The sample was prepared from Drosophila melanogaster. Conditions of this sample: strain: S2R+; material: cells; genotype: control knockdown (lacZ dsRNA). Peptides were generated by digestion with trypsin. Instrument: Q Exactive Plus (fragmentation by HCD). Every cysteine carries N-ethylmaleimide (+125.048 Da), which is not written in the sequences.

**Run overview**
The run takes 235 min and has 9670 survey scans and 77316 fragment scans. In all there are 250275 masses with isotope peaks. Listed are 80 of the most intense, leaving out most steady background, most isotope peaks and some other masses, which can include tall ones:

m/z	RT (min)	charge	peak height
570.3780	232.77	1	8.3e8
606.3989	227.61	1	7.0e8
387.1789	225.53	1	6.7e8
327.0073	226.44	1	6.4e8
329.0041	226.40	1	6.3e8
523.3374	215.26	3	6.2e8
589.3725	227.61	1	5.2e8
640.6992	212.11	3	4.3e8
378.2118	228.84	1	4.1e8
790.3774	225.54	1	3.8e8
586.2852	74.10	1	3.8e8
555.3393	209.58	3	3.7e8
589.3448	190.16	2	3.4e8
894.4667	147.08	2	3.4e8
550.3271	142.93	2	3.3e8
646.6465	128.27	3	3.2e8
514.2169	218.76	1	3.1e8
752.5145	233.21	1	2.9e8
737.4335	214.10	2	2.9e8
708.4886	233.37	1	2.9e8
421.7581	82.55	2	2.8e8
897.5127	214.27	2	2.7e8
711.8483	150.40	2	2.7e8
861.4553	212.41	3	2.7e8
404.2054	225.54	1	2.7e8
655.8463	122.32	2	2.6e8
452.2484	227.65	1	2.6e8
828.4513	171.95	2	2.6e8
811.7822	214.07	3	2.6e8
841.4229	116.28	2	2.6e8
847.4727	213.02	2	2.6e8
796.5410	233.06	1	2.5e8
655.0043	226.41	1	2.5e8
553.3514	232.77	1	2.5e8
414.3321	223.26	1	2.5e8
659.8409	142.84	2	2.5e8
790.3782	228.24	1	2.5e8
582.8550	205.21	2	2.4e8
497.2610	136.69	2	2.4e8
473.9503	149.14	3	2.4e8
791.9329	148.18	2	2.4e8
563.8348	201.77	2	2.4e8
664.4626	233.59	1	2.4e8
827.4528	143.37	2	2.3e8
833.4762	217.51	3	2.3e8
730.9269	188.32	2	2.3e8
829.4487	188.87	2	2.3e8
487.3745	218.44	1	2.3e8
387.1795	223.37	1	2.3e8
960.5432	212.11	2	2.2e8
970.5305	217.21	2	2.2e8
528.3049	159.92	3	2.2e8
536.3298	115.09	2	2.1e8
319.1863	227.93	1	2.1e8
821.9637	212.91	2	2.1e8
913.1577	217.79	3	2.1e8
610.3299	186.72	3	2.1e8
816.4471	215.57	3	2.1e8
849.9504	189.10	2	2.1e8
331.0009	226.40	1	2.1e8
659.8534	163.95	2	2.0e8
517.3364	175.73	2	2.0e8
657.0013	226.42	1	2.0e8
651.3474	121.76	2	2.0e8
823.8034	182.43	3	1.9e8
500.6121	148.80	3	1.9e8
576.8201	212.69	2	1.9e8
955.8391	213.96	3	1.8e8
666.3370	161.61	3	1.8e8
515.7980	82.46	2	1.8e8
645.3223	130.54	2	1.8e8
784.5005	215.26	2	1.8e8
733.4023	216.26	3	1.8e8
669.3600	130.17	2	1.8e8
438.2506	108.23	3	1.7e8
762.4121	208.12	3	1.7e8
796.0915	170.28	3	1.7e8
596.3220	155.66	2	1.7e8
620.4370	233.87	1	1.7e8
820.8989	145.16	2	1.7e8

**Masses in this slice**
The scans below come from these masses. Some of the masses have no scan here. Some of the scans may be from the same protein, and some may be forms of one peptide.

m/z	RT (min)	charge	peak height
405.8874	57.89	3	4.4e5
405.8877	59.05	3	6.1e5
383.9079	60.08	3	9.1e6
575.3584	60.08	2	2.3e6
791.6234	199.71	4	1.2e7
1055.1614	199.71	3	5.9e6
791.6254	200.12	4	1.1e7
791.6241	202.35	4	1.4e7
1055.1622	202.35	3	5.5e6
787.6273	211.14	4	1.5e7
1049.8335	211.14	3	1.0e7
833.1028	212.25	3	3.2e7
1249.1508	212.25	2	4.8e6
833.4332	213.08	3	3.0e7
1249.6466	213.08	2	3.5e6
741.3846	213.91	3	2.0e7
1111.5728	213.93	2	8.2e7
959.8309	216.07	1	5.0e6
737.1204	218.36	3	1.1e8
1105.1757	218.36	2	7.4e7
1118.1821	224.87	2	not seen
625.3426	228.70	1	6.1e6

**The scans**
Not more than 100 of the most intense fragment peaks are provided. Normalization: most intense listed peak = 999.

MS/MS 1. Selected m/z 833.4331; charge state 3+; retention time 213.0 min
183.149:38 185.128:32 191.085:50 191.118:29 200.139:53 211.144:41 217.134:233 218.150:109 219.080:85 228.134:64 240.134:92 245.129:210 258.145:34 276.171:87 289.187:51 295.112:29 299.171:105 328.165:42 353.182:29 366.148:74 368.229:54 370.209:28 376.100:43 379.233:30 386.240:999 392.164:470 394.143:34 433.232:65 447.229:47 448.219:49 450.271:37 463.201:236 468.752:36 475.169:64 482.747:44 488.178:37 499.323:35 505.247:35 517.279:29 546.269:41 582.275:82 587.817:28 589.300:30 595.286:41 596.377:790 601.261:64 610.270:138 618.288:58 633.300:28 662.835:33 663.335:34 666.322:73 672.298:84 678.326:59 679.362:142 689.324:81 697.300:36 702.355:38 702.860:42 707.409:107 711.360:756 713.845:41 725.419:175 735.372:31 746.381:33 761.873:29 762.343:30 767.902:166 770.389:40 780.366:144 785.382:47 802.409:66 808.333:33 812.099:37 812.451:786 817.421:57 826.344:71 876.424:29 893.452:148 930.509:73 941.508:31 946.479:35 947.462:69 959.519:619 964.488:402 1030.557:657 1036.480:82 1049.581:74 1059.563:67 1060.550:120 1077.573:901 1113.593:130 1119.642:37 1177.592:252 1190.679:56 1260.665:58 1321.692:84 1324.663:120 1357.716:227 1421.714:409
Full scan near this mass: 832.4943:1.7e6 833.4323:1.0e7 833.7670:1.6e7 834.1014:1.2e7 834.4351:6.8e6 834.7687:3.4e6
Top hit: FKN(+0.98)GFANLALPFM(+15.99)AFSEPLPAAK
Estimated probability: 0.95
Fragment assignments:
* 183.149 = int(LP-CO)
* 185.128 = int(LA)
* 191.085 = int(M(+15.99)A-CO)
* 200.139 = y(2)-H2O
* 211.144 = int(LP)
* 217.134 = int(PF-CO)
* 218.150 = y(2)
* 219.080 = int(M(+15.99)A)
* 228.134 = int(NL)
* 240.134 = int(PAA)
* 245.129 = int(PF)
* 276.171 = b(2)
* 289.187 = y(3)
* 295.112 = int(FM(+15.99))
* 299.171 = int(ANL)
* 366.148 = int(FM(+15.99)A)
* 368.229 = y(4)-H2O
* 370.209 = int(ANLA)
* 379.233 = int(PLPA)
* 386.240 = y(4)
* 392.164 = int(PFM(+15.99))
* 447.229 = b(8)++
* 448.219 = b(4)
* 450.271 = int(PLPAA)
* 463.201 = int(PFM(+15.99)A)
* 482.747 = b(9)++
* 499.323 = y(5)
* 505.247 = int(LPFM(+15.99))
* 587.817 = b(11)++
* 589.300 = y(11)++
* 595.286 = b(5)
* 596.377 = y(6)
* 610.270 = int(PFM(+15.99)AF)
* 662.835 = y(12)++
* 663.335 = y(12)++ isotope
* 666.322 = b(6)
* 679.362 = y(13)-CH4SO++
* 697.300 = int(PFM(+15.99)AFS)
* 702.355 = y(13)-H2O++
* 702.860 = y(13)-H2O++ isotope
* 707.409 = y(7)-H2O
* 711.360 = y(13)++
* 725.419 = y(7)
* 761.873 = b(14)-NH3++
* 767.902 = y(14)++
* 770.389 = b(14)++
* 780.366 = b(7)
* 812.099 = precursor-CH4SO+++
* 812.451 = y(8)
* 876.424 = b(8)-NH3
* 893.452 = b(8)
* 941.508 = y(9)-H2O
* 946.479 = b(9)-H2O
* 947.462 = b(9)-NH3
* 959.519 = y(9)
* 964.488 = b(9)
* 1030.557 = y(10)
* 1049.581 = a(10)
* 1059.563 = b(10)-H2O
* 1060.550 = b(10)-NH3
* 1077.573 = b(10)
* 1113.593 = y(11)-CH4SO
* 1177.592 = y(11)
* 1260.665 = y(12)-CH4SO
* 1321.692 = b(12)
* 1324.663 = y(12)
* 1357.716 = y(13)-CH4SO
* 1421.714 = y(13)

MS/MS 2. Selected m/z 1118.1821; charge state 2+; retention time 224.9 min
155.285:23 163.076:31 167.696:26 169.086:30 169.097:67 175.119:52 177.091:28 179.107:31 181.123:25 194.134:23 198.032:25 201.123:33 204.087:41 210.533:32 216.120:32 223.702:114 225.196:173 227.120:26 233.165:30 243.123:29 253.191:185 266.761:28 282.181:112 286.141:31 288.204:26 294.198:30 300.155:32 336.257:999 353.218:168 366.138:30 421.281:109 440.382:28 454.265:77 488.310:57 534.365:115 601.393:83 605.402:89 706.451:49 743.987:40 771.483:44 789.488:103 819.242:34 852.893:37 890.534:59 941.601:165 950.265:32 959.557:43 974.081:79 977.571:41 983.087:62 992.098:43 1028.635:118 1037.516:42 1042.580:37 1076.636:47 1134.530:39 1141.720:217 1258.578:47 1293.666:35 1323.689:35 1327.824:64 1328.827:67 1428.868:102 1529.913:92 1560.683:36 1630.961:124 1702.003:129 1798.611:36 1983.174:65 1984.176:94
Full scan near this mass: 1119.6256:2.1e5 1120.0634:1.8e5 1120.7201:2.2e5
Top hit: (+26.02)-IIPAIATTTSVLSGLAVLEVIK
Estimated probability: 0.85
Fragment assignments:
* 169.097 = int(PA)
* 201.123 = int(LS)
* 225.196 = a(2)
* 253.191 = b(2)
* 282.181 = int(IPA)
* 353.218 = int(PAIA)
* 421.281 = b(4)
* 454.265 = int(PAIAT)
* 488.310 = y(4)
* 534.365 = b(5)
* 601.393 = y(5)
* 605.402 = b(6)
* 706.451 = b(7)
* 789.488 = b(8)-H2O
* 890.534 = b(9)-H2O
* 941.601 = y(9)
* 977.571 = b(10)-H2O
* 983.087 = y(20)-H2O++
* 992.098 = y(20)++
* 1028.635 = y(10)
* 1076.636 = b(11)-H2O
* 1141.720 = y(11)
* 1327.824 = y(13)
* 1328.827 = y(13) isotope
* 1428.868 = y(14)
* 1529.913 = y(15)
* 1630.961 = y(16)
* 1702.003 = y(17)
* 1983.174 = y(20)
* 1984.176 = y(20) isotope

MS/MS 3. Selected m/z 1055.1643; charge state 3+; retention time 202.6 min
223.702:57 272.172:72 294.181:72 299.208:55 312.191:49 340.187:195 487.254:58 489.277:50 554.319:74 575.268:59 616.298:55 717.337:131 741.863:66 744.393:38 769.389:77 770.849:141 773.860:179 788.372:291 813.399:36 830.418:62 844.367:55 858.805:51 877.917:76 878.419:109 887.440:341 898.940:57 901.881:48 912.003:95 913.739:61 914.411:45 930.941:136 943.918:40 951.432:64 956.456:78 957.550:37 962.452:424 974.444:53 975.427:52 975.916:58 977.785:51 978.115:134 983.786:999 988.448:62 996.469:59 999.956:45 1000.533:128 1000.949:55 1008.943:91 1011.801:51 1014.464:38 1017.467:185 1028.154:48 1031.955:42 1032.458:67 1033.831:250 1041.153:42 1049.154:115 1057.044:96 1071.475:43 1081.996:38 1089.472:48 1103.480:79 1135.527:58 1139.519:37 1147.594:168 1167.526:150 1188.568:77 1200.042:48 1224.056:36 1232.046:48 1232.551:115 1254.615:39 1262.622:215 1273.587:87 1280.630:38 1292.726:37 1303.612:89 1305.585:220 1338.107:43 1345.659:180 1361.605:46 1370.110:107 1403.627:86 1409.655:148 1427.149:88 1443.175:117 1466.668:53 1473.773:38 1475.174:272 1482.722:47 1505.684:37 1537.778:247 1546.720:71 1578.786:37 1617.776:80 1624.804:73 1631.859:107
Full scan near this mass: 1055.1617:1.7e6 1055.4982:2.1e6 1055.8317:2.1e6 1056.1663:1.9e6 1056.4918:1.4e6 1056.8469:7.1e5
Top hit: ITPLEFEKDDDSNLHM(+15.99)DFIVACSNLR
Estimated probability: 0.99
Fragment assignments:
* 294.181 = b(3)-H2O
* 312.191 = b(3)
* 340.187 = int(PLE)
* 487.254 = int(PLEF)
* 489.277 = y(4)
* 554.319 = b(5)
* 616.298 = int(PLEFE)
* 717.337 = y(5)
* 741.863 = y(12)-CH4SO++
* 744.393 = int(PLEFEK)
* 773.860 = y(12)++
* 788.372 = y(6)
* 877.917 = b(15)++
* 878.419 = y(14)-H2O++
* 887.440 = y(7)
* 898.940 = y(15)-CH4SO++
* 930.941 = y(15)++
* 951.432 = b(16)++
* 956.456 = y(16)-CH4SO++
* 983.786 = y(24)+++
* 988.448 = y(16)++
* 1000.533 = y(8)
* 1008.943 = b(17)++
* 1017.467 = y(25)+++
* 1033.831 = precursor-CH4SO+++
* 1049.154 = precursor-H2O+++
* 1071.475 = y(18)-CH4SO++
* 1103.480 = y(18)++
* 1135.527 = y(19)-CH4SO++
* 1147.594 = y(9)
* 1167.526 = y(19)++
* 1188.568 = b(10)
* 1232.046 = y(20)++
* 1232.551 = y(20)++ isotope
* 1262.622 = y(10)
* 1273.587 = y(21)-CH4SO++
* 1303.612 = b(11)
* 1305.585 = y(21)++
* 1338.107 = b(22)++
* 1345.659 = y(11)-CH4SO
* 1361.605 = y(22)-NH3++
* 1370.110 = y(22)++
* 1409.655 = y(11)
* 1443.175 = y(24)-CH4SO++
* 1466.668 = y(24)-NH3++
* 1475.174 = y(24)++
* 1482.722 = y(12)-CH4SO
* 1546.720 = y(12)
* 1617.776 = b(14)

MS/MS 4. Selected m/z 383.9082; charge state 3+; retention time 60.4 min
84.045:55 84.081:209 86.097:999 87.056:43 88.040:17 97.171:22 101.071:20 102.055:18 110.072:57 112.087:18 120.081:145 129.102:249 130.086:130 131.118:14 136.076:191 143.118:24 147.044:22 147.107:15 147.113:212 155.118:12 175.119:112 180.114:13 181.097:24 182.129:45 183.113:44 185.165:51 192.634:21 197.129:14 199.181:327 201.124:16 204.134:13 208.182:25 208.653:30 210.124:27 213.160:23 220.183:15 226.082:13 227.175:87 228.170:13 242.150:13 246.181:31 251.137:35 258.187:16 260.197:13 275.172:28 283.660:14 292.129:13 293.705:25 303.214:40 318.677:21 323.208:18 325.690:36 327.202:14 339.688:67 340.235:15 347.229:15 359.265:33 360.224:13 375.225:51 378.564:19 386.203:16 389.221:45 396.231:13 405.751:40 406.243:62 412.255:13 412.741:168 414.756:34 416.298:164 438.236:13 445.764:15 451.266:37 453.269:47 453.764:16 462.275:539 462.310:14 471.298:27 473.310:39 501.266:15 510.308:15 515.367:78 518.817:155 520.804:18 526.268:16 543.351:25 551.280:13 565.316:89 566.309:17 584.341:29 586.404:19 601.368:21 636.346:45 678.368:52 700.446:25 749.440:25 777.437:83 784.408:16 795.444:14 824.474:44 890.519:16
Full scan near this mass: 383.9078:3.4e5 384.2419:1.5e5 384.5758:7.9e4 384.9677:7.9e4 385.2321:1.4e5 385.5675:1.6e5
Top hit: LIVGHRDLVK
Estimated probability: 0.98
Fragment assignments:
* 84.081 = imm. K-NH3
* 86.097 = imm. L/I
* 88.040 = imm. D
* 110.072 = imm. H
* 112.087 = imm. R-NH3
* 129.102 = y(1)-H2O
* 130.086 = y(1)-NH3
* 147.113 = y(1)
* 185.165 = int(IV-CO)
* 199.181 = a(2)
* 213.160 = int(IV)
* 227.175 = b(2)
* 228.170 = y(2)-H2O
* 246.181 = y(2)
* 359.265 = y(3)
* 375.225 = y(6)-H2O++
* 396.231 = b(7)++
* 412.741 = y(7)++
* 453.269 = y(8)-H2O++
* 453.764 = y(8)-NH3++
* 462.275 = y(8)++
* 510.308 = y(9)-NH3++
* 518.817 = y(9)++
* 749.440 = y(6)-H2O
* 824.474 = y(7)

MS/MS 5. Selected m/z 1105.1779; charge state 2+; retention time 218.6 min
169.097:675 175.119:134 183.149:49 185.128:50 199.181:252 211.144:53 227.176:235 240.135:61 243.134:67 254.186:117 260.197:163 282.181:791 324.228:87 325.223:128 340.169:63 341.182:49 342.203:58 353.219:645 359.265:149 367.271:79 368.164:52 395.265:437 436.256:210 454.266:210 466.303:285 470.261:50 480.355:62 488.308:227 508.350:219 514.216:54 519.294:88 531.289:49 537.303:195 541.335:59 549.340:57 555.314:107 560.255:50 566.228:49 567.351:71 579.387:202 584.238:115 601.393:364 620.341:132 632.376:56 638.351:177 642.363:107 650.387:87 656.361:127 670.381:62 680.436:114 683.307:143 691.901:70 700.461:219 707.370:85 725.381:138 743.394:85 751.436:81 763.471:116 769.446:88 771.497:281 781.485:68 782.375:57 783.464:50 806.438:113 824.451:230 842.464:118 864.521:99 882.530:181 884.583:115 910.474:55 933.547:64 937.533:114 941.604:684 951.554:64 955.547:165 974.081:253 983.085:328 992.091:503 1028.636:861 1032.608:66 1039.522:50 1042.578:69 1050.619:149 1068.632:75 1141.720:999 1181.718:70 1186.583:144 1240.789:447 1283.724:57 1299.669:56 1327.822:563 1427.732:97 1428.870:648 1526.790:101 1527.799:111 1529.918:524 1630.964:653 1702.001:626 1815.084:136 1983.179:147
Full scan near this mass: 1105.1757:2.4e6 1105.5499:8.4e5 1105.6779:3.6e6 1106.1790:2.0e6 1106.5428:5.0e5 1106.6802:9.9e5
Against scan 2, the neutral mass is about 26.01 Da lighter. The peaks in common include scan 2's y(11), y(13), y(14), y(15), y(16), y(17), y(20) and y(20)++. Shifted by that mass: that scan's b(2) to 227.176, b(4) to 395.265, b(5) to 508.350, b(6) to 579.387, b(7) to 680.436.
Top hit: IIPAIATTTSVLSGLAVLEVIK
Estimated probability: 0.99
Fragment assignments:
* 169.097 = int(PA)
* 183.149 = int(IP-CO)
* 185.128 = int(AI)
* 199.181 = a(2)
* 211.144 = int(IP)
* 227.176 = b(2)
* 243.134 = int(LE)
* 260.197 = y(2)
* 282.181 = int(IPA)
* 324.228 = b(3)
* 342.203 = int(VLE)
* 353.219 = int(PAIA)
* 359.265 = y(3)
* 367.271 = a(4)
* 395.265 = b(4)
* 454.266 = int(PAIAT)
* 480.355 = a(5)
* 488.308 = y(4)
* 508.350 = b(5)
* 555.314 = int(PAIATT)
* 579.387 = b(6)
* 601.393 = y(5)
* 680.436 = b(7)
* 700.461 = y(6)
* 763.471 = b(8)-H2O
* 771.497 = y(7)
* 781.485 = b(8)
* 864.521 = b(9)-H2O
* 882.530 = b(9)
* 884.583 = y(8)
* 941.604 = y(9)
* 951.554 = b(10)-H2O
* 983.085 = y(20)-H2O++
* 992.091 = y(20)++
* 1028.636 = y(10)
* 1050.619 = b(11)-H2O
* 1068.632 = b(11)
* 1141.720 = y(11)
* 1181.718 = b(12)
* 1240.789 = y(12)
* 1327.822 = y(13)
* 1428.870 = y(14)
* 1529.918 = y(15)
* 1630.964 = y(16)
* 1702.001 = y(17)
* 1815.084 = y(18)
* 1983.179 = y(20)

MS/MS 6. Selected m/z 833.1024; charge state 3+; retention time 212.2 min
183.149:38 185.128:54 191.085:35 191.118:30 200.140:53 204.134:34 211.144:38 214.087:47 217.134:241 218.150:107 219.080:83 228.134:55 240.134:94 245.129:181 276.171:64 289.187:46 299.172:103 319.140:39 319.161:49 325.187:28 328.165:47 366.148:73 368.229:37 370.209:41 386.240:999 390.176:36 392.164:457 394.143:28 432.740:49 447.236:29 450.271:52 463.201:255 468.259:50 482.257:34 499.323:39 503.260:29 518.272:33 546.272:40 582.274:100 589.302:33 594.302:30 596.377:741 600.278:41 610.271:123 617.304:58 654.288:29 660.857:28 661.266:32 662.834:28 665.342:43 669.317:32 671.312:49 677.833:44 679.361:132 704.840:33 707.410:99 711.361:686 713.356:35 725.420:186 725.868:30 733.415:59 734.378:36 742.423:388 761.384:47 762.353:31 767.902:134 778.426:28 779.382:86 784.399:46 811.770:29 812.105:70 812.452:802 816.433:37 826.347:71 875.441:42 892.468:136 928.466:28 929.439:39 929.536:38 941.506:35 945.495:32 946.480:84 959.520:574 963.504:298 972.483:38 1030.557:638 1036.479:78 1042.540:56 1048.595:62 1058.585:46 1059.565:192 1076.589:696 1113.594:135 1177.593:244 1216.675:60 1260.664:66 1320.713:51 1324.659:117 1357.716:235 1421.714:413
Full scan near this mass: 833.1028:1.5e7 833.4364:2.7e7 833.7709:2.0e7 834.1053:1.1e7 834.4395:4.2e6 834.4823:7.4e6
Relative to scan 1, this peptide measures about 0.99 Da lighter. Shared peaks include that scan's y(10), y(11), y(11)++, y(12), y(12)++, y(13), y(13)++ and y(14)++. Shifted by that mass: that scan's b(4) to 447.236, b(5) to 594.302, b(6) to 665.342, b(7) to 779.382, b(8) to 892.468.
Top hit: FKNGFANLALPFM(+15.99)AFSEPLPAAK
Estimated probability: 0.99
Fragment assignments:
* 183.149 = int(LP-CO)
* 185.128 = int(LA)
* 191.085 = int(M(+15.99)A-CO)
* 200.140 = y(2)-H2O
* 211.144 = int(LP)
* 217.134 = int(PF-CO)
* 218.150 = y(2)
* 219.080 = int(M(+15.99)A)
* 228.134 = int(NL)
* 240.134 = int(PAA)
* 245.129 = int(PF)
* 276.171 = b(2)
* 289.187 = y(3)
* 299.172 = int(ANL)
* 319.140 = int(NGF)
* 366.148 = int(FM(+15.99)A)
* 368.229 = y(4)-H2O
* 370.209 = int(ANLA)
* 386.240 = y(4)
* 390.176 = int(NGFA)
* 392.164 = int(PFM(+15.99))
* 447.236 = b(4)
* 450.271 = int(PLPAA)
* 463.201 = int(PFM(+15.99)A)
* 482.257 = b(9)++
* 499.323 = y(5)
* 589.302 = y(11)++
* 594.302 = b(5)
* 596.377 = y(6)
* 610.271 = int(PFM(+15.99)AF)
* 660.857 = b(12)++
* 662.834 = y(12)++
* 665.342 = b(6)
* 679.361 = y(13)-CH4SO++
* 707.410 = y(7)-H2O
* 711.361 = y(13)++
* 725.420 = y(7)
* 725.868 = b(13)-NH3++
* 734.378 = b(13)++
* 762.353 = b(7)-NH3
* 767.902 = y(14)++
* 779.382 = b(7)
* 811.770 = precursor-CH4SO+++
* 812.105 = precursor-CH4SO+++ isotope
* 812.452 = y(8)
* 875.441 = b(8)-NH3
* 892.468 = b(8)
* 941.506 = y(9)-H2O
* 945.495 = b(9)-H2O
* 946.480 = b(9)-NH3
* 959.520 = y(9)
* 963.504 = b(9)
* 1030.557 = y(10)
* 1048.595 = a(10)
* 1058.585 = b(10)-H2O
* 1059.565 = b(10)-NH3
* 1076.589 = b(10)
* 1113.594 = y(11)-CH4SO
* 1177.593 = y(11)
* 1260.664 = y(12)-CH4SO
* 1320.713 = b(12)
* 1324.659 = y(12)
* 1357.716 = y(13)-CH4SO
* 1421.714 = y(13)

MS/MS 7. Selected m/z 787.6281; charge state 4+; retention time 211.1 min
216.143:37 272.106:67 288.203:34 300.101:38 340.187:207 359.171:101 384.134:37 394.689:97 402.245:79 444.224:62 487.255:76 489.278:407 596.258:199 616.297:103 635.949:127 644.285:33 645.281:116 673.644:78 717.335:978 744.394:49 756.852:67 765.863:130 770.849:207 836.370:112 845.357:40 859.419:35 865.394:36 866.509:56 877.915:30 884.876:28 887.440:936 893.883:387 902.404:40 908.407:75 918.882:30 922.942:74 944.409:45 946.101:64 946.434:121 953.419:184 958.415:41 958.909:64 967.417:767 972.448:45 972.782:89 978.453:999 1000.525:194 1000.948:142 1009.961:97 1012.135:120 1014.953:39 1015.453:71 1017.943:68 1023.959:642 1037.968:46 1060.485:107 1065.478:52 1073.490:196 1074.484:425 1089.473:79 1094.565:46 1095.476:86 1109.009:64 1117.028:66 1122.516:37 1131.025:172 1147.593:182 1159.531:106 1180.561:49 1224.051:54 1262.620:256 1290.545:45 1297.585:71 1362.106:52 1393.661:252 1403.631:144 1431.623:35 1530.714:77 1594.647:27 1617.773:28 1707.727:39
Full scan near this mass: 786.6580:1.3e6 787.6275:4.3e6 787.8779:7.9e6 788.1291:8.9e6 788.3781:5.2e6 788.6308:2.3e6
Relative to scan 3, the neutral mass is about 15.99 Da lighter. Recurring here: scan 3's b(14), b(15)++, y(4), y(5), y(7), y(8), y(9) and y(10). Moved by the same mass, divided by the ion's charge: scan 3's b(17)++ to 1000.948, y(11) to 1393.661, y(12) to 1530.714, y(12)++ to 765.863, y(15)++ to 922.942.
Top hit: ITPLEFEKDDDSNLHMDFIVACSNLR
Estimated probability: 0.99
Fragment assignments:
* 272.106 = int(AC-CO)
* 288.203 = y(2)
* 300.101 = int(AC)
* 340.187 = int(PLE)
* 359.171 = y(5)++
* 384.134 = int(HMD)
* 394.689 = y(6)++
* 402.245 = y(3)
* 444.224 = y(7)++
* 487.255 = int(PLEF)
* 489.278 = y(4)
* 616.297 = int(PLEFE)
* 717.335 = y(5)
* 744.394 = int(PLEFEK)
* 756.852 = y(12)-H2O++
* 765.863 = y(12)++
* 865.394 = y(21)+++
* 877.915 = b(15)++
* 887.440 = y(7)
* 908.407 = y(22)+++
* 922.942 = y(15)++
* 946.101 = y(23)+++
* 946.434 = y(23)+++ isotope
* 978.453 = y(24)+++
* 1000.525 = y(8)
* 1000.948 = b(17)++
* 1012.135 = y(25)+++
* 1037.968 = y(17)++
* 1065.478 = b(18)-H2O++
* 1074.484 = b(18)++
* 1095.476 = y(18)++
* 1122.516 = b(19)-NH3++
* 1131.025 = b(19)++
* 1147.593 = y(9)
* 1159.531 = y(19)++
* 1180.561 = b(20)++
* 1224.051 = y(20)++
* 1262.620 = y(10)
* 1297.585 = y(21)++
* 1362.106 = y(22)++
* 1393.661 = y(11)
* 1530.714 = y(12)
* 1617.773 = b(14)

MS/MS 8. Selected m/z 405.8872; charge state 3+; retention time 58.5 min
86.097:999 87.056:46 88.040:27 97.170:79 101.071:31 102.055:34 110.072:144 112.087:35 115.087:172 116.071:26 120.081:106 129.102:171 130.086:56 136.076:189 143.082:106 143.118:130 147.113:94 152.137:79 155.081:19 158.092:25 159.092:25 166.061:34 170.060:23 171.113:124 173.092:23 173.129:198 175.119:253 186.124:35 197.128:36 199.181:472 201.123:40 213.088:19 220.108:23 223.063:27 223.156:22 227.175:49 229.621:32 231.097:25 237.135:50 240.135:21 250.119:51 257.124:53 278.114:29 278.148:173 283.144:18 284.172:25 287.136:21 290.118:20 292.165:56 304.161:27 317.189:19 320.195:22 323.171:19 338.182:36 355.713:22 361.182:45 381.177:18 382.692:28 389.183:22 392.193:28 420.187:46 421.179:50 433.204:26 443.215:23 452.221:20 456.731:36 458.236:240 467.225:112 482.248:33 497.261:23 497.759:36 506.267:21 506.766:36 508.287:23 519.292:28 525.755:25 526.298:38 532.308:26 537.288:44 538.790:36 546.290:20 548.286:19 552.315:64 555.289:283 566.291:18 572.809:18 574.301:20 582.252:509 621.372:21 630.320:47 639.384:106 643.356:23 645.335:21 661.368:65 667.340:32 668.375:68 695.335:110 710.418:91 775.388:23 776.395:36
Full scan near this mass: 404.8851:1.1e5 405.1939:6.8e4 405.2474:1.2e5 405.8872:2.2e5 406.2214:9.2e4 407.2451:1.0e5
Top hit: AANYKIPPADR
Estimated probability: 0.99
Fragment assignments:
* 86.097 = imm. L/I
* 87.056 = imm. N
* 88.040 = imm. D
* 112.087 = imm. R-NH3
* 115.087 = a(2)
* 136.076 = imm. Y
* 143.082 = b(2)
* 158.092 = y(1)-NH3
* 175.119 = y(1)
* 229.621 = y(4)++
* 257.124 = b(3)
* 278.148 = y(5)++
* 361.182 = y(3)
* 381.177 = int(PPAD)
* 392.193 = a(4)
* 420.187 = b(4)
* 458.236 = y(4)
* 519.292 = int(NYKI)
* 537.288 = y(9)++
* 548.286 = b(5)
* 555.289 = y(5)
* 572.809 = y(10)++
* 643.356 = b(6)-H2O
* 661.368 = b(6)
* 668.375 = y(6)

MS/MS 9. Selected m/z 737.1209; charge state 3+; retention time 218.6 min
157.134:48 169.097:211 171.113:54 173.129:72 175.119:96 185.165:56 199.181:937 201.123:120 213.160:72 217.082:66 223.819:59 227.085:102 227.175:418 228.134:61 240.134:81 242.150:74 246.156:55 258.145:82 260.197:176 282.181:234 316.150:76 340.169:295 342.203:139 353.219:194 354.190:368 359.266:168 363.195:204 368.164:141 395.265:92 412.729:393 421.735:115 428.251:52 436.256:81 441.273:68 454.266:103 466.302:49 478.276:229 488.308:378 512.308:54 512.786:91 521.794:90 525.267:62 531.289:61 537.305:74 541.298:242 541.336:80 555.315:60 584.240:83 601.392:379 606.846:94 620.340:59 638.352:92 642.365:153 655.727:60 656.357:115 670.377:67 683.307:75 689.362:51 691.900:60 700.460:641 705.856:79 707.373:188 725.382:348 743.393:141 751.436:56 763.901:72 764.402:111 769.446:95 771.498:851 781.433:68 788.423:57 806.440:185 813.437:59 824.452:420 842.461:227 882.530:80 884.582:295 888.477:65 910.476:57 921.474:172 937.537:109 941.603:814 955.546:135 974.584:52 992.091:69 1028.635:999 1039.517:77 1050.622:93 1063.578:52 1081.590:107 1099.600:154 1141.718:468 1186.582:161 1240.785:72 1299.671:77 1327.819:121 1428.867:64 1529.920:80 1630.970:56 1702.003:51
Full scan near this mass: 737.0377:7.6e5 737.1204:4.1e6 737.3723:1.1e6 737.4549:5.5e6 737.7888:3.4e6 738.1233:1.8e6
Same neutral mass as scan 5, at another charge and at about the same time. Shared peaks include scan 5's y(11), y(12), y(13), y(14), y(15), y(16), y(17) and y(20)++.
Top hit: IIPAIATTTSVLSGLAVLEVIK
Estimated probability: 0.99
Fragment assignments:
* 169.097 = int(PA)
* 171.113 = int(GL)
* 173.129 = int(LS-CO)
* 185.165 = int(VL-CO)
* 199.181 = a(2)
* 201.123 = int(LS)
* 213.160 = int(VL)
* 227.175 = b(2)
* 240.134 = int(LSG-H2O)
* 242.150 = int(GLA)
* 258.145 = int(LSG)
* 260.197 = y(2)
* 282.181 = int(IPA)
* 342.203 = int(VLE)
* 353.219 = int(PAIA)
* 359.266 = y(3)
* 395.265 = b(4)
* 441.273 = int(VLEV)
* 454.266 = int(PAIAT)
* 488.308 = y(4)
* 555.315 = int(PAIATT)
* 601.392 = y(5)
* 700.460 = y(6)
* 771.498 = y(7)
* 882.530 = b(9)
* 884.582 = y(8)
* 941.603 = y(9)
* 992.091 = y(20)++
* 1028.635 = y(10)
* 1050.622 = b(11)-H2O
* 1141.718 = y(11)
* 1240.785 = y(12)
* 1327.819 = y(13)
* 1428.867 = y(14)
* 1529.920 = y(15)
* 1630.970 = y(16)
* 1702.003 = y(17)

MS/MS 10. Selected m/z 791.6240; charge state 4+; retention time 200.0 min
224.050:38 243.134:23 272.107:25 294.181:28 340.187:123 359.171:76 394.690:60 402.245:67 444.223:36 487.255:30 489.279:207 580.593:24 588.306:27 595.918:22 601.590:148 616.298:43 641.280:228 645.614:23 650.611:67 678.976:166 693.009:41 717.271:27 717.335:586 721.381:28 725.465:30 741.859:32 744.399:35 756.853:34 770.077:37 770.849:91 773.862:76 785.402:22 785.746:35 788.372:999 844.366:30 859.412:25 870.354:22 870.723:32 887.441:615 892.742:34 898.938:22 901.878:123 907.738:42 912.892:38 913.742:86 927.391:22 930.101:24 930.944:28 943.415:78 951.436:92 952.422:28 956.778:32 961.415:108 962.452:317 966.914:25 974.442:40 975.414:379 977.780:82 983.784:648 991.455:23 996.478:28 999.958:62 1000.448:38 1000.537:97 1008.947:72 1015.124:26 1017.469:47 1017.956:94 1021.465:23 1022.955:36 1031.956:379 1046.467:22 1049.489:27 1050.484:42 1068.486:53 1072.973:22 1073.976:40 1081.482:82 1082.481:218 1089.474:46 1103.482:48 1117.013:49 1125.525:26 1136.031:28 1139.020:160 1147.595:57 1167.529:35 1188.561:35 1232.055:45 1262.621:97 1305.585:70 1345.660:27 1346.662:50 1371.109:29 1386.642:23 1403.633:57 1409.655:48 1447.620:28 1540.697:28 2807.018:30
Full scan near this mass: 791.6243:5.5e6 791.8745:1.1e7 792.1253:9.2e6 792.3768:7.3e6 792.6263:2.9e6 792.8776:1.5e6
Same neutral mass as scan 3, at another charge, but 3 min earlier. The peaks in common include scan 3's y(12)++, y(15)++, y(18)++, y(19)++, y(20)++, y(21)++, y(24)+++ and y(25)+++.
Top hit: ITPLEFEKDDDSNLHM(+15.99)DFIVACSNLR
Estimated probability: 0.99
Fragment assignments:
* 243.134 = int(LE)
* 294.181 = b(3)-H2O
* 340.187 = int(PLE)
* 359.171 = y(5)++
* 394.690 = y(6)++
* 402.245 = y(3)
* 444.223 = y(7)++
* 487.255 = int(PLEF)
* 489.279 = y(4)
* 616.298 = int(PLEFE)
* 717.335 = y(5)
* 741.859 = y(12)-CH4SO++
* 744.399 = int(PLEFEK)
* 773.862 = y(12)++
* 788.372 = y(6)
* 870.723 = y(21)+++
* 887.441 = y(7)
* 898.938 = y(15)-CH4SO++
* 913.742 = y(22)+++
* 930.944 = y(15)++
* 951.436 = b(16)++
* 983.784 = y(24)+++
* 1008.947 = b(17)++
* 1017.469 = y(25)+++
* 1073.976 = b(18)-NH3++
* 1082.481 = b(18)++
* 1103.482 = y(18)++
* 1139.020 = b(19)++
* 1147.595 = y(9)
* 1167.529 = y(19)++
* 1232.055 = y(20)++
* 1262.621 = y(10)
* 1305.585 = y(21)++
* 1345.660 = y(11)-CH4SO
* 1409.655 = y(11)

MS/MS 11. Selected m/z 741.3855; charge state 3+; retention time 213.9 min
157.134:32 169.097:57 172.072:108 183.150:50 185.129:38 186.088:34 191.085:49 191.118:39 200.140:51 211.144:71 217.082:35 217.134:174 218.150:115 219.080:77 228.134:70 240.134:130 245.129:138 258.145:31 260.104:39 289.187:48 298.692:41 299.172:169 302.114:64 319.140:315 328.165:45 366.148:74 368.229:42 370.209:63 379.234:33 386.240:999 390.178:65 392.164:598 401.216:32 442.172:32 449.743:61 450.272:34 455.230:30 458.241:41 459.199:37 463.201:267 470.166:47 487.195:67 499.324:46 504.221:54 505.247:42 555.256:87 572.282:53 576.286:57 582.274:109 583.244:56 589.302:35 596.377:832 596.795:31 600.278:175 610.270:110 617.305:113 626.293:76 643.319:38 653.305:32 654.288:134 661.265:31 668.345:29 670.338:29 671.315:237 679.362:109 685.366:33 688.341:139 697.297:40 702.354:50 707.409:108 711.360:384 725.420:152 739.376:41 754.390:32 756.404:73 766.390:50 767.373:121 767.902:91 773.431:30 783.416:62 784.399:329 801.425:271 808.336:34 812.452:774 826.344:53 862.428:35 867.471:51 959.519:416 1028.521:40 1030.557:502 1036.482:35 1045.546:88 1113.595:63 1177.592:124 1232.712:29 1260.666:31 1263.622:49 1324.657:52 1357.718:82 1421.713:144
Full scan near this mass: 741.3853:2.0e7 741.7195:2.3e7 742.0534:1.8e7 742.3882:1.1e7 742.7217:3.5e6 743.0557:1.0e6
Compared with scan 6, this peptide measures about 275.15 Da lighter. The peaks in common include scan 6's y(9), y(10), y(11), y(11)++, y(12), y(13), y(13)++ and y(14)++. Moved by the same mass: scan 6's b(7) to 504.221 (b(5) here), b(8) to 617.305 (b(6) here), b(9) to 688.341 (b(7) here), b(10) to 801.425 (b(8) here), b(12) to 1045.546 (b(10) here).
Top hit: NGFANLALPFM(+15.99)AFSEPLPAAK
Estimated probability: 0.99
Fragment assignments:
* 157.134 = int(LA-CO)
* 169.097 = int(PA)
* 172.072 = b(2)
* 183.150 = int(LP-CO)
* 185.129 = int(LA)
* 186.088 = int(AN)
* 191.085 = int(M(+15.99)A-CO)
* 200.140 = y(2)-H2O
* 211.144 = int(LP)
* 217.082 = int(SE)
* 217.134 = int(PF-CO)
* 218.150 = y(2)
* 219.080 = int(M(+15.99)A)
* 228.134 = int(NL)
* 240.134 = int(PAA)
* 245.129 = int(PF)
* 289.187 = y(3)
* 298.692 = y(6)++
* 299.172 = int(ANL)
* 302.114 = b(3)-NH3
* 319.140 = b(3)
* 366.148 = int(FM(+15.99)A)
* 368.229 = y(4)-H2O
* 370.209 = int(ANLA)
* 379.234 = int(PLPA)
* 386.240 = y(4)
* 390.178 = b(4)
* 392.164 = int(PFM(+15.99))
* 450.272 = int(PLPAA)
* 463.201 = int(PFM(+15.99)A)
* 487.195 = b(5)-NH3
* 499.324 = y(5)
* 504.221 = b(5)
* 505.247 = int(LPFM(+15.99))
* 589.302 = y(11)++
* 596.377 = y(6)
* 600.278 = b(6)-NH3
* 610.270 = int(PFM(+15.99)AF)
* 617.305 = b(6)
* 670.338 = b(7)-H2O
* 671.315 = b(7)-NH3
* 679.362 = y(13)-CH4SO++
* 688.341 = b(7)
* 697.297 = int(PFM(+15.99)AFS)
* 702.354 = y(13)-H2O++
* 707.409 = y(7)-H2O
* 711.360 = y(13)++
* 725.420 = y(7)
* 767.902 = y(14)++
* 773.431 = a(8)
* 783.416 = b(8)-H2O
* 784.399 = b(8)-NH3
* 801.425 = b(8)
* 812.452 = y(8)
* 959.519 = y(9)
* 1028.521 = b(10)-NH3
* 1030.557 = y(10)
* 1045.546 = b(10)
* 1113.595 = y(11)-CH4SO
* 1177.592 = y(11)
* 1260.666 = y(12)-CH4SO
* 1263.622 = b(12)
* 1324.657 = y(12)
* 1357.718 = y(13)-CH4SO
* 1421.713 = y(13)

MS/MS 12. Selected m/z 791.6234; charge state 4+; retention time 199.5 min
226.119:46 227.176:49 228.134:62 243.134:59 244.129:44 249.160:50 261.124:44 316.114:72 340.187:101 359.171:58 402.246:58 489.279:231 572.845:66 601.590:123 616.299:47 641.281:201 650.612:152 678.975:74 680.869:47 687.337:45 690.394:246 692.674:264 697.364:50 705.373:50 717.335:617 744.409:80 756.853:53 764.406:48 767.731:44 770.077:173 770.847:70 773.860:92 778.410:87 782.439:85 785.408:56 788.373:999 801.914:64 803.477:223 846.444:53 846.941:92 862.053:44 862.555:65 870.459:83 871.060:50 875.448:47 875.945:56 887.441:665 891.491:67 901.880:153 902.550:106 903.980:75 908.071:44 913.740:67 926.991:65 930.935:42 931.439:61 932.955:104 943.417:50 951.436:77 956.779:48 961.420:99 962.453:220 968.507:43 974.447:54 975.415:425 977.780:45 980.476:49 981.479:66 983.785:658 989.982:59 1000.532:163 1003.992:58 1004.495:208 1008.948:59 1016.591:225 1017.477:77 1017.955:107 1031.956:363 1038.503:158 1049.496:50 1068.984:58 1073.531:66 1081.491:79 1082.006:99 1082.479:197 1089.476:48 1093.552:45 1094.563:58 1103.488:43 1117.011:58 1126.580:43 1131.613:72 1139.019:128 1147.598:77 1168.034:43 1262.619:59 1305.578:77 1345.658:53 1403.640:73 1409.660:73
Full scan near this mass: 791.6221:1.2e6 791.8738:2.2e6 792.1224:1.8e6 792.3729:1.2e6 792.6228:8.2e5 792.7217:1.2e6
Same precursor as scan 10 and at about the same time. The peaks in common include that scan's y(11), y(12)++, y(15)++, y(18)++, y(21)++, y(22)+++, y(24)+++ and y(25)+++.
Top hit: ITPLEFEKDDDSNLHM(+15.99)DFIVACSNLR
Estimated probability: 0.99
Fragment assignments:
* 340.187 = int(PLE)
* 359.171 = y(5)++
* 402.246 = y(3)
* 489.279 = y(4)
* 616.299 = int(PLEFE)
* 717.335 = y(5)
* 773.860 = y(12)++
* 788.373 = y(6)
* 887.441 = y(7)
* 913.740 = y(22)+++
* 930.935 = y(15)++
* 931.439 = y(15)++ isotope
* 951.436 = b(16)++
* 983.785 = y(24)+++
* 1000.532 = y(8)
* 1008.948 = b(17)++
* 1017.477 = y(25)+++
* 1082.479 = b(18)++
* 1103.488 = y(18)++
* 1139.019 = b(19)++
* 1147.598 = y(9)
* 1262.619 = y(10)
* 1305.578 = y(21)++
* 1345.658 = y(11)-CH4SO
* 1409.660 = y(11)

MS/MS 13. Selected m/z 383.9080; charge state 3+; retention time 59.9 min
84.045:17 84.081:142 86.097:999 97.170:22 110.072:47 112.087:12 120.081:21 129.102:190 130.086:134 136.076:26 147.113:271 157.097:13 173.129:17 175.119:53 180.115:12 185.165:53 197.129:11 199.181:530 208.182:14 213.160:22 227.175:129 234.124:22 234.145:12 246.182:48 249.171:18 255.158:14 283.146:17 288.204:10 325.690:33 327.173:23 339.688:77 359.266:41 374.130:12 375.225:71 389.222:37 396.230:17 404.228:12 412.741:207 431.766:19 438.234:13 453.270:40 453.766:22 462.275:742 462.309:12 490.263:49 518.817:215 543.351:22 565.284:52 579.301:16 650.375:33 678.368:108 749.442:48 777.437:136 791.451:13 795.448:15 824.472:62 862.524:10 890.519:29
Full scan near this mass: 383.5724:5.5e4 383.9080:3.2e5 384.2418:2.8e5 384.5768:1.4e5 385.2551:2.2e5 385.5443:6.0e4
Same precursor as scan 4 and at about the same time. The peaks in common include scan 4's b(7)++, y(1), y(2), y(3), y(7), y(7)++, y(8)++ and y(9)++.
Top hit: LIVGHRDLVK
Estimated probability: 0.99
Fragment assignments:
* 84.081 = imm. K-NH3
* 86.097 = imm. L/I
* 110.072 = imm. H
* 112.087 = imm. R-NH3
* 129.102 = y(1)-H2O
* 130.086 = y(1)-NH3
* 147.113 = y(1)
* 157.097 = int(VG)
* 185.165 = int(IV-CO)
* 199.181 = a(2)
* 213.160 = int(IV)
* 227.175 = b(2)
* 246.182 = y(2)
* 359.266 = y(3)
* 375.225 = y(6)-H2O++
* 396.230 = b(7)++
* 404.228 = y(7)-NH3++
* 412.741 = y(7)++
* 453.270 = y(8)-H2O++
* 453.766 = y(8)-NH3++
* 462.275 = y(8)++
* 518.817 = y(9)++
* 749.442 = y(6)-H2O
* 791.451 = b(7)
* 824.472 = y(7)

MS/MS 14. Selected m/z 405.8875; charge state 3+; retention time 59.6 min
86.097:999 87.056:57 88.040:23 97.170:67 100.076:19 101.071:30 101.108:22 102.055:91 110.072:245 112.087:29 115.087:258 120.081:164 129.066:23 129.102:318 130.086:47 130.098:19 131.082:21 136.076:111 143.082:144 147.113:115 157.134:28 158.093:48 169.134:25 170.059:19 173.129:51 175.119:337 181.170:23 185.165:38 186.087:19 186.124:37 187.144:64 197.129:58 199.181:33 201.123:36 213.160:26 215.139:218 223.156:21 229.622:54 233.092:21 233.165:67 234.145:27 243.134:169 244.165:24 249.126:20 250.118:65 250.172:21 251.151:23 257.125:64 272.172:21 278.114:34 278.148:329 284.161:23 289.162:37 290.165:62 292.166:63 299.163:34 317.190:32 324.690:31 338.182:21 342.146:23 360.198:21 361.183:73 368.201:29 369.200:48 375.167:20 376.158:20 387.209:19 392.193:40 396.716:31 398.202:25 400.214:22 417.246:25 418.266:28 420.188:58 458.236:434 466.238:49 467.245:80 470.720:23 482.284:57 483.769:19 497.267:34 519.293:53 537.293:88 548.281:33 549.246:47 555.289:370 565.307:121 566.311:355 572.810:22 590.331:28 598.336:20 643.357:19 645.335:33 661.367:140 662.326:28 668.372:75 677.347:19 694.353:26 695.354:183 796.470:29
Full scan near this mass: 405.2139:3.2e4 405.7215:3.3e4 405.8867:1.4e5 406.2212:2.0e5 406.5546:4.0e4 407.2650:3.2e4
The same precursor as scan 8. Recurring here: that scan's y(3), y(4), y(4)++, y(5), y(5)++, y(6), y(9)++ and y(10)++.
Top hit: AANYKIPPADR
Estimated probability: 0.99
Fragment assignments:
* 86.097 = imm. L/I
* 87.056 = imm. N
* 88.040 = imm. D
* 101.108 = imm. K
* 112.087 = imm. R-NH3
* 115.087 = a(2)
* 136.076 = imm. Y
* 143.082 = b(2)
* 158.093 = y(1)-NH3
* 175.119 = y(1)
* 186.087 = int(AN)
* 229.622 = y(4)++
* 250.118 = int(NY-CO)
* 257.125 = b(3)
* 278.114 = int(NY)
* 278.148 = y(5)++
* 292.166 = int(YK)
* 361.183 = y(3)
* 392.193 = a(4)
* 400.214 = precursor-NH3+++
* 420.188 = b(4)
* 458.236 = y(4)
* 519.293 = int(NYKI)
* 537.293 = y(9)++
* 548.281 = b(5)
* 555.289 = y(5)
* 572.810 = y(10)++
* 643.357 = b(6)-H2O
* 661.367 = b(6)
* 668.372 = y(6)
* 796.470 = y(7)

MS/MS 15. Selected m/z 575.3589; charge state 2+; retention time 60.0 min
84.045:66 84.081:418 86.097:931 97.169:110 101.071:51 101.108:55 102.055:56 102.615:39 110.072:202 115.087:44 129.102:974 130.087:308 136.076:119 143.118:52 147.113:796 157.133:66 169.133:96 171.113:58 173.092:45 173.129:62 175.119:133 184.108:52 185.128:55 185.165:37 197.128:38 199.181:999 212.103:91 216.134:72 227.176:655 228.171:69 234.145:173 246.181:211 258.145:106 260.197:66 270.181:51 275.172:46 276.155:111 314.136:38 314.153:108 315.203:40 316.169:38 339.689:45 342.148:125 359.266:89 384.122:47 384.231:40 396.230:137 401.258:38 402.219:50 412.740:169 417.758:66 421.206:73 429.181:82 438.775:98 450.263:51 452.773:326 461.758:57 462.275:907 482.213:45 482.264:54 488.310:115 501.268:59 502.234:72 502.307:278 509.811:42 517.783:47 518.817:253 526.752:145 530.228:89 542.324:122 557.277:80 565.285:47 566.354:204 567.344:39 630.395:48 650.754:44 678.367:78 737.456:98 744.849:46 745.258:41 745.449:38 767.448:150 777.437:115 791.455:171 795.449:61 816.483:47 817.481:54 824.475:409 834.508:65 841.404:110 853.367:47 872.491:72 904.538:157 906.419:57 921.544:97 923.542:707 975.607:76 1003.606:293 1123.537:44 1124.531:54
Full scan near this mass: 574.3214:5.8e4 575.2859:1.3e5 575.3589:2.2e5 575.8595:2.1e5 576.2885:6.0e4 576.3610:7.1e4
Same neutral mass as scan 4, in a different charge state and at about the same time. The peaks in common include scan 4's b(7)++, y(1), y(2), y(3), y(7), y(7)++, y(8)++ and y(9)++.
Top hit: LIVGHRDLVK
Estimated probability: 0.99
Fragment assignments:
* 84.081 = imm. K-NH3
* 86.097 = imm. L/I
* 101.108 = imm. K
* 110.072 = imm. H
* 129.102 = y(1)-H2O
* 130.087 = y(1)-NH3
* 147.113 = y(1)
* 199.181 = a(2)
* 227.176 = b(2)
* 228.171 = y(2)-H2O
* 246.181 = y(2)
* 270.181 = int(IVG)
* 359.266 = y(3)
* 384.231 = y(6)++
* 396.230 = b(7)++
* 412.740 = y(7)++
* 452.773 = b(8)++
* 462.275 = y(8)++
* 502.307 = b(9)++
* 509.811 = y(9)-H2O++
* 518.817 = y(9)++
* 566.354 = precursor-H2O++
* 630.395 = y(5)
* 767.448 = y(6)
* 791.455 = b(7)
* 824.475 = y(7)
* 904.538 = b(8)
* 923.542 = y(8)
* 975.607 = a(9)
* 1003.606 = b(9)

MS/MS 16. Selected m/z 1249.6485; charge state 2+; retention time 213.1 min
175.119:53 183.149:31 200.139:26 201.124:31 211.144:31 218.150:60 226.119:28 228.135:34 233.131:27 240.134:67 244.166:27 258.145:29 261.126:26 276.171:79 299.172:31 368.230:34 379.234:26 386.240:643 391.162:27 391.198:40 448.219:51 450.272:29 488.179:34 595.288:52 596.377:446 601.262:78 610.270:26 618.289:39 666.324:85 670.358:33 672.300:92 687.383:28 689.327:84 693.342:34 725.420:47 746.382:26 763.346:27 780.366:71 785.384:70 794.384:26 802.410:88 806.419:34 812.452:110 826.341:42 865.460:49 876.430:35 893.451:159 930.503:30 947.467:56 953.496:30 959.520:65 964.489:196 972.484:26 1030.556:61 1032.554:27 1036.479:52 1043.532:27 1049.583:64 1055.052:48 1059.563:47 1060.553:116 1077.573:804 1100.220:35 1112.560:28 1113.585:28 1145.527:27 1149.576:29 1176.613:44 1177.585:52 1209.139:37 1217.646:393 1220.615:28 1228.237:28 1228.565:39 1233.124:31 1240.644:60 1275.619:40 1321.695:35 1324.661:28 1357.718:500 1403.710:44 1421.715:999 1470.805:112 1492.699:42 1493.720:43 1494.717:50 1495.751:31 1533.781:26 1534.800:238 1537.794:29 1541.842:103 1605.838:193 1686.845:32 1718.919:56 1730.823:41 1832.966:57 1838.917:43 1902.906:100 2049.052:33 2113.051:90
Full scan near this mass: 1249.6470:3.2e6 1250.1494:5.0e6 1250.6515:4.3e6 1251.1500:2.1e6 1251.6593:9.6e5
The same neutral mass as scan 1, in a different charge state and at about the same time. The peaks in common include that scan's y(6), y(7), y(8), y(9), y(10), y(11), y(12) and y(13).
Top hit: FKN(+0.98)GFANLALPFM(+15.99)AFSEPLPAAK
Estimated probability: 0.99
Fragment assignments:
* 183.149 = int(LP-CO)
* 200.139 = y(2)-H2O
* 201.124 = y(2)-NH3
* 211.144 = int(LP)
* 218.150 = y(2)
* 228.135 = int(NL)
* 240.134 = int(PAA)
* 276.171 = b(2)
* 299.172 = int(ANL)
* 368.230 = y(4)-H2O
* 379.234 = int(PLPA)
* 386.240 = y(4)
* 391.162 = int(N(+0.98)GFA)
* 391.198 = b(3)
* 448.219 = b(4)
* 450.272 = int(PLPAA)
* 595.288 = b(5)
* 596.377 = y(6)
* 610.270 = int(PFM(+15.99)AF)
* 666.324 = b(6)
* 725.420 = y(7)
* 763.346 = b(7)-NH3
* 780.366 = b(7)
* 812.452 = y(8)
* 865.460 = a(8)
* 876.430 = b(8)-NH3
* 893.451 = b(8)
* 947.467 = b(9)-NH3
* 959.520 = y(9)
* 964.489 = b(9)
* 1030.556 = y(10)
* 1049.583 = a(10)
* 1059.563 = b(10)-H2O
* 1060.553 = b(10)-NH3
* 1077.573 = b(10)
* 1177.585 = y(11)
* 1217.646 = precursor-CH4SO++
* 1240.644 = precursor-H2O++
* 1321.695 = b(12)
* 1324.661 = y(12)
* 1357.718 = y(13)-CH4SO
* 1403.710 = y(13)-H2O
* 1421.715 = y(13)
* 1470.805 = y(14)-CH4SO
* 1534.800 = y(14)
* 1541.842 = y(15)-CH4SO
* 1605.838 = y(15)
* 1686.845 = b(15)
* 1718.919 = y(16)
* 1832.966 = y(17)
* 1838.917 = b(17)-CH4SO
* 1902.906 = b(17)
* 2049.052 = b(19)-CH4SO
* 2113.051 = b(19)

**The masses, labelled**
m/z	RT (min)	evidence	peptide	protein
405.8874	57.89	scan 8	AANYKIPPADR	Uba1
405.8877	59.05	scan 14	AANYKIPPADR	Uba1
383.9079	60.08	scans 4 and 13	LIVGHRDLVK	Uba1
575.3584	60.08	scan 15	LIVGHRDLVK	Uba1
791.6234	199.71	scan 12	ITPLEFEKDDDSNLHM(+15.99)DFIVACSNLR	Uba1
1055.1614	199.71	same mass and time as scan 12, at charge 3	ITPLEFEKDDDSNLHM(+15.99)DFIVACSNLR	Uba1
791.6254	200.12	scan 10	ITPLEFEKDDDSNLHM(+15.99)DFIVACSNLR	Uba1
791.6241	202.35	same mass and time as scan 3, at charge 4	ITPLEFEKDDDSNLHM(+15.99)DFIVACSNLR	Uba1
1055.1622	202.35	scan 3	ITPLEFEKDDDSNLHM(+15.99)DFIVACSNLR	Uba1
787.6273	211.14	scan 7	ITPLEFEKDDDSNLHMDFIVACSNLR	Uba1
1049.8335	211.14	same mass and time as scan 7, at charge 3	ITPLEFEKDDDSNLHMDFIVACSNLR	Uba1
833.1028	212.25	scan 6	FKNGFANLALPFM(+15.99)AFSEPLPAAK	Uba1
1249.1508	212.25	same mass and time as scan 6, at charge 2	FKNGFANLALPFM(+15.99)AFSEPLPAAK	Uba1
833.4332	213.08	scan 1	FKN(+0.98)GFANLALPFM(+15.99)AFSEPLPAAK	Uba1
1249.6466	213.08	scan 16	FKN(+0.98)GFANLALPFM(+15.99)AFSEPLPAAK	Uba1
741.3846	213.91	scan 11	NGFANLALPFM(+15.99)AFSEPLPAAK	Uba1
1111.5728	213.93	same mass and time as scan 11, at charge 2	NGFANLALPFM(+15.99)AFSEPLPAAK	Uba1
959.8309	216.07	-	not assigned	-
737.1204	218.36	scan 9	IIPAIATTTSVLSGLAVLEVIK	Uba1
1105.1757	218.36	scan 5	IIPAIATTTSVLSGLAVLEVIK	Uba1
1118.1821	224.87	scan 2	(+26.02)-IIPAIATTTSVLSGLAVLEVIK	Uba1
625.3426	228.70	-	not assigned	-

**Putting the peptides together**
- Scans 1, 2, 3, 4, 5, 6, 7, 8, 9, 10, 11, 12, 13, 14, 15 and 16: 6 peptides of E1 ubiquitin-activating enzyme (Uba1, Q8T0L3). These scans cover residues 983-1019 and 1029-1083 of its 1191 residues.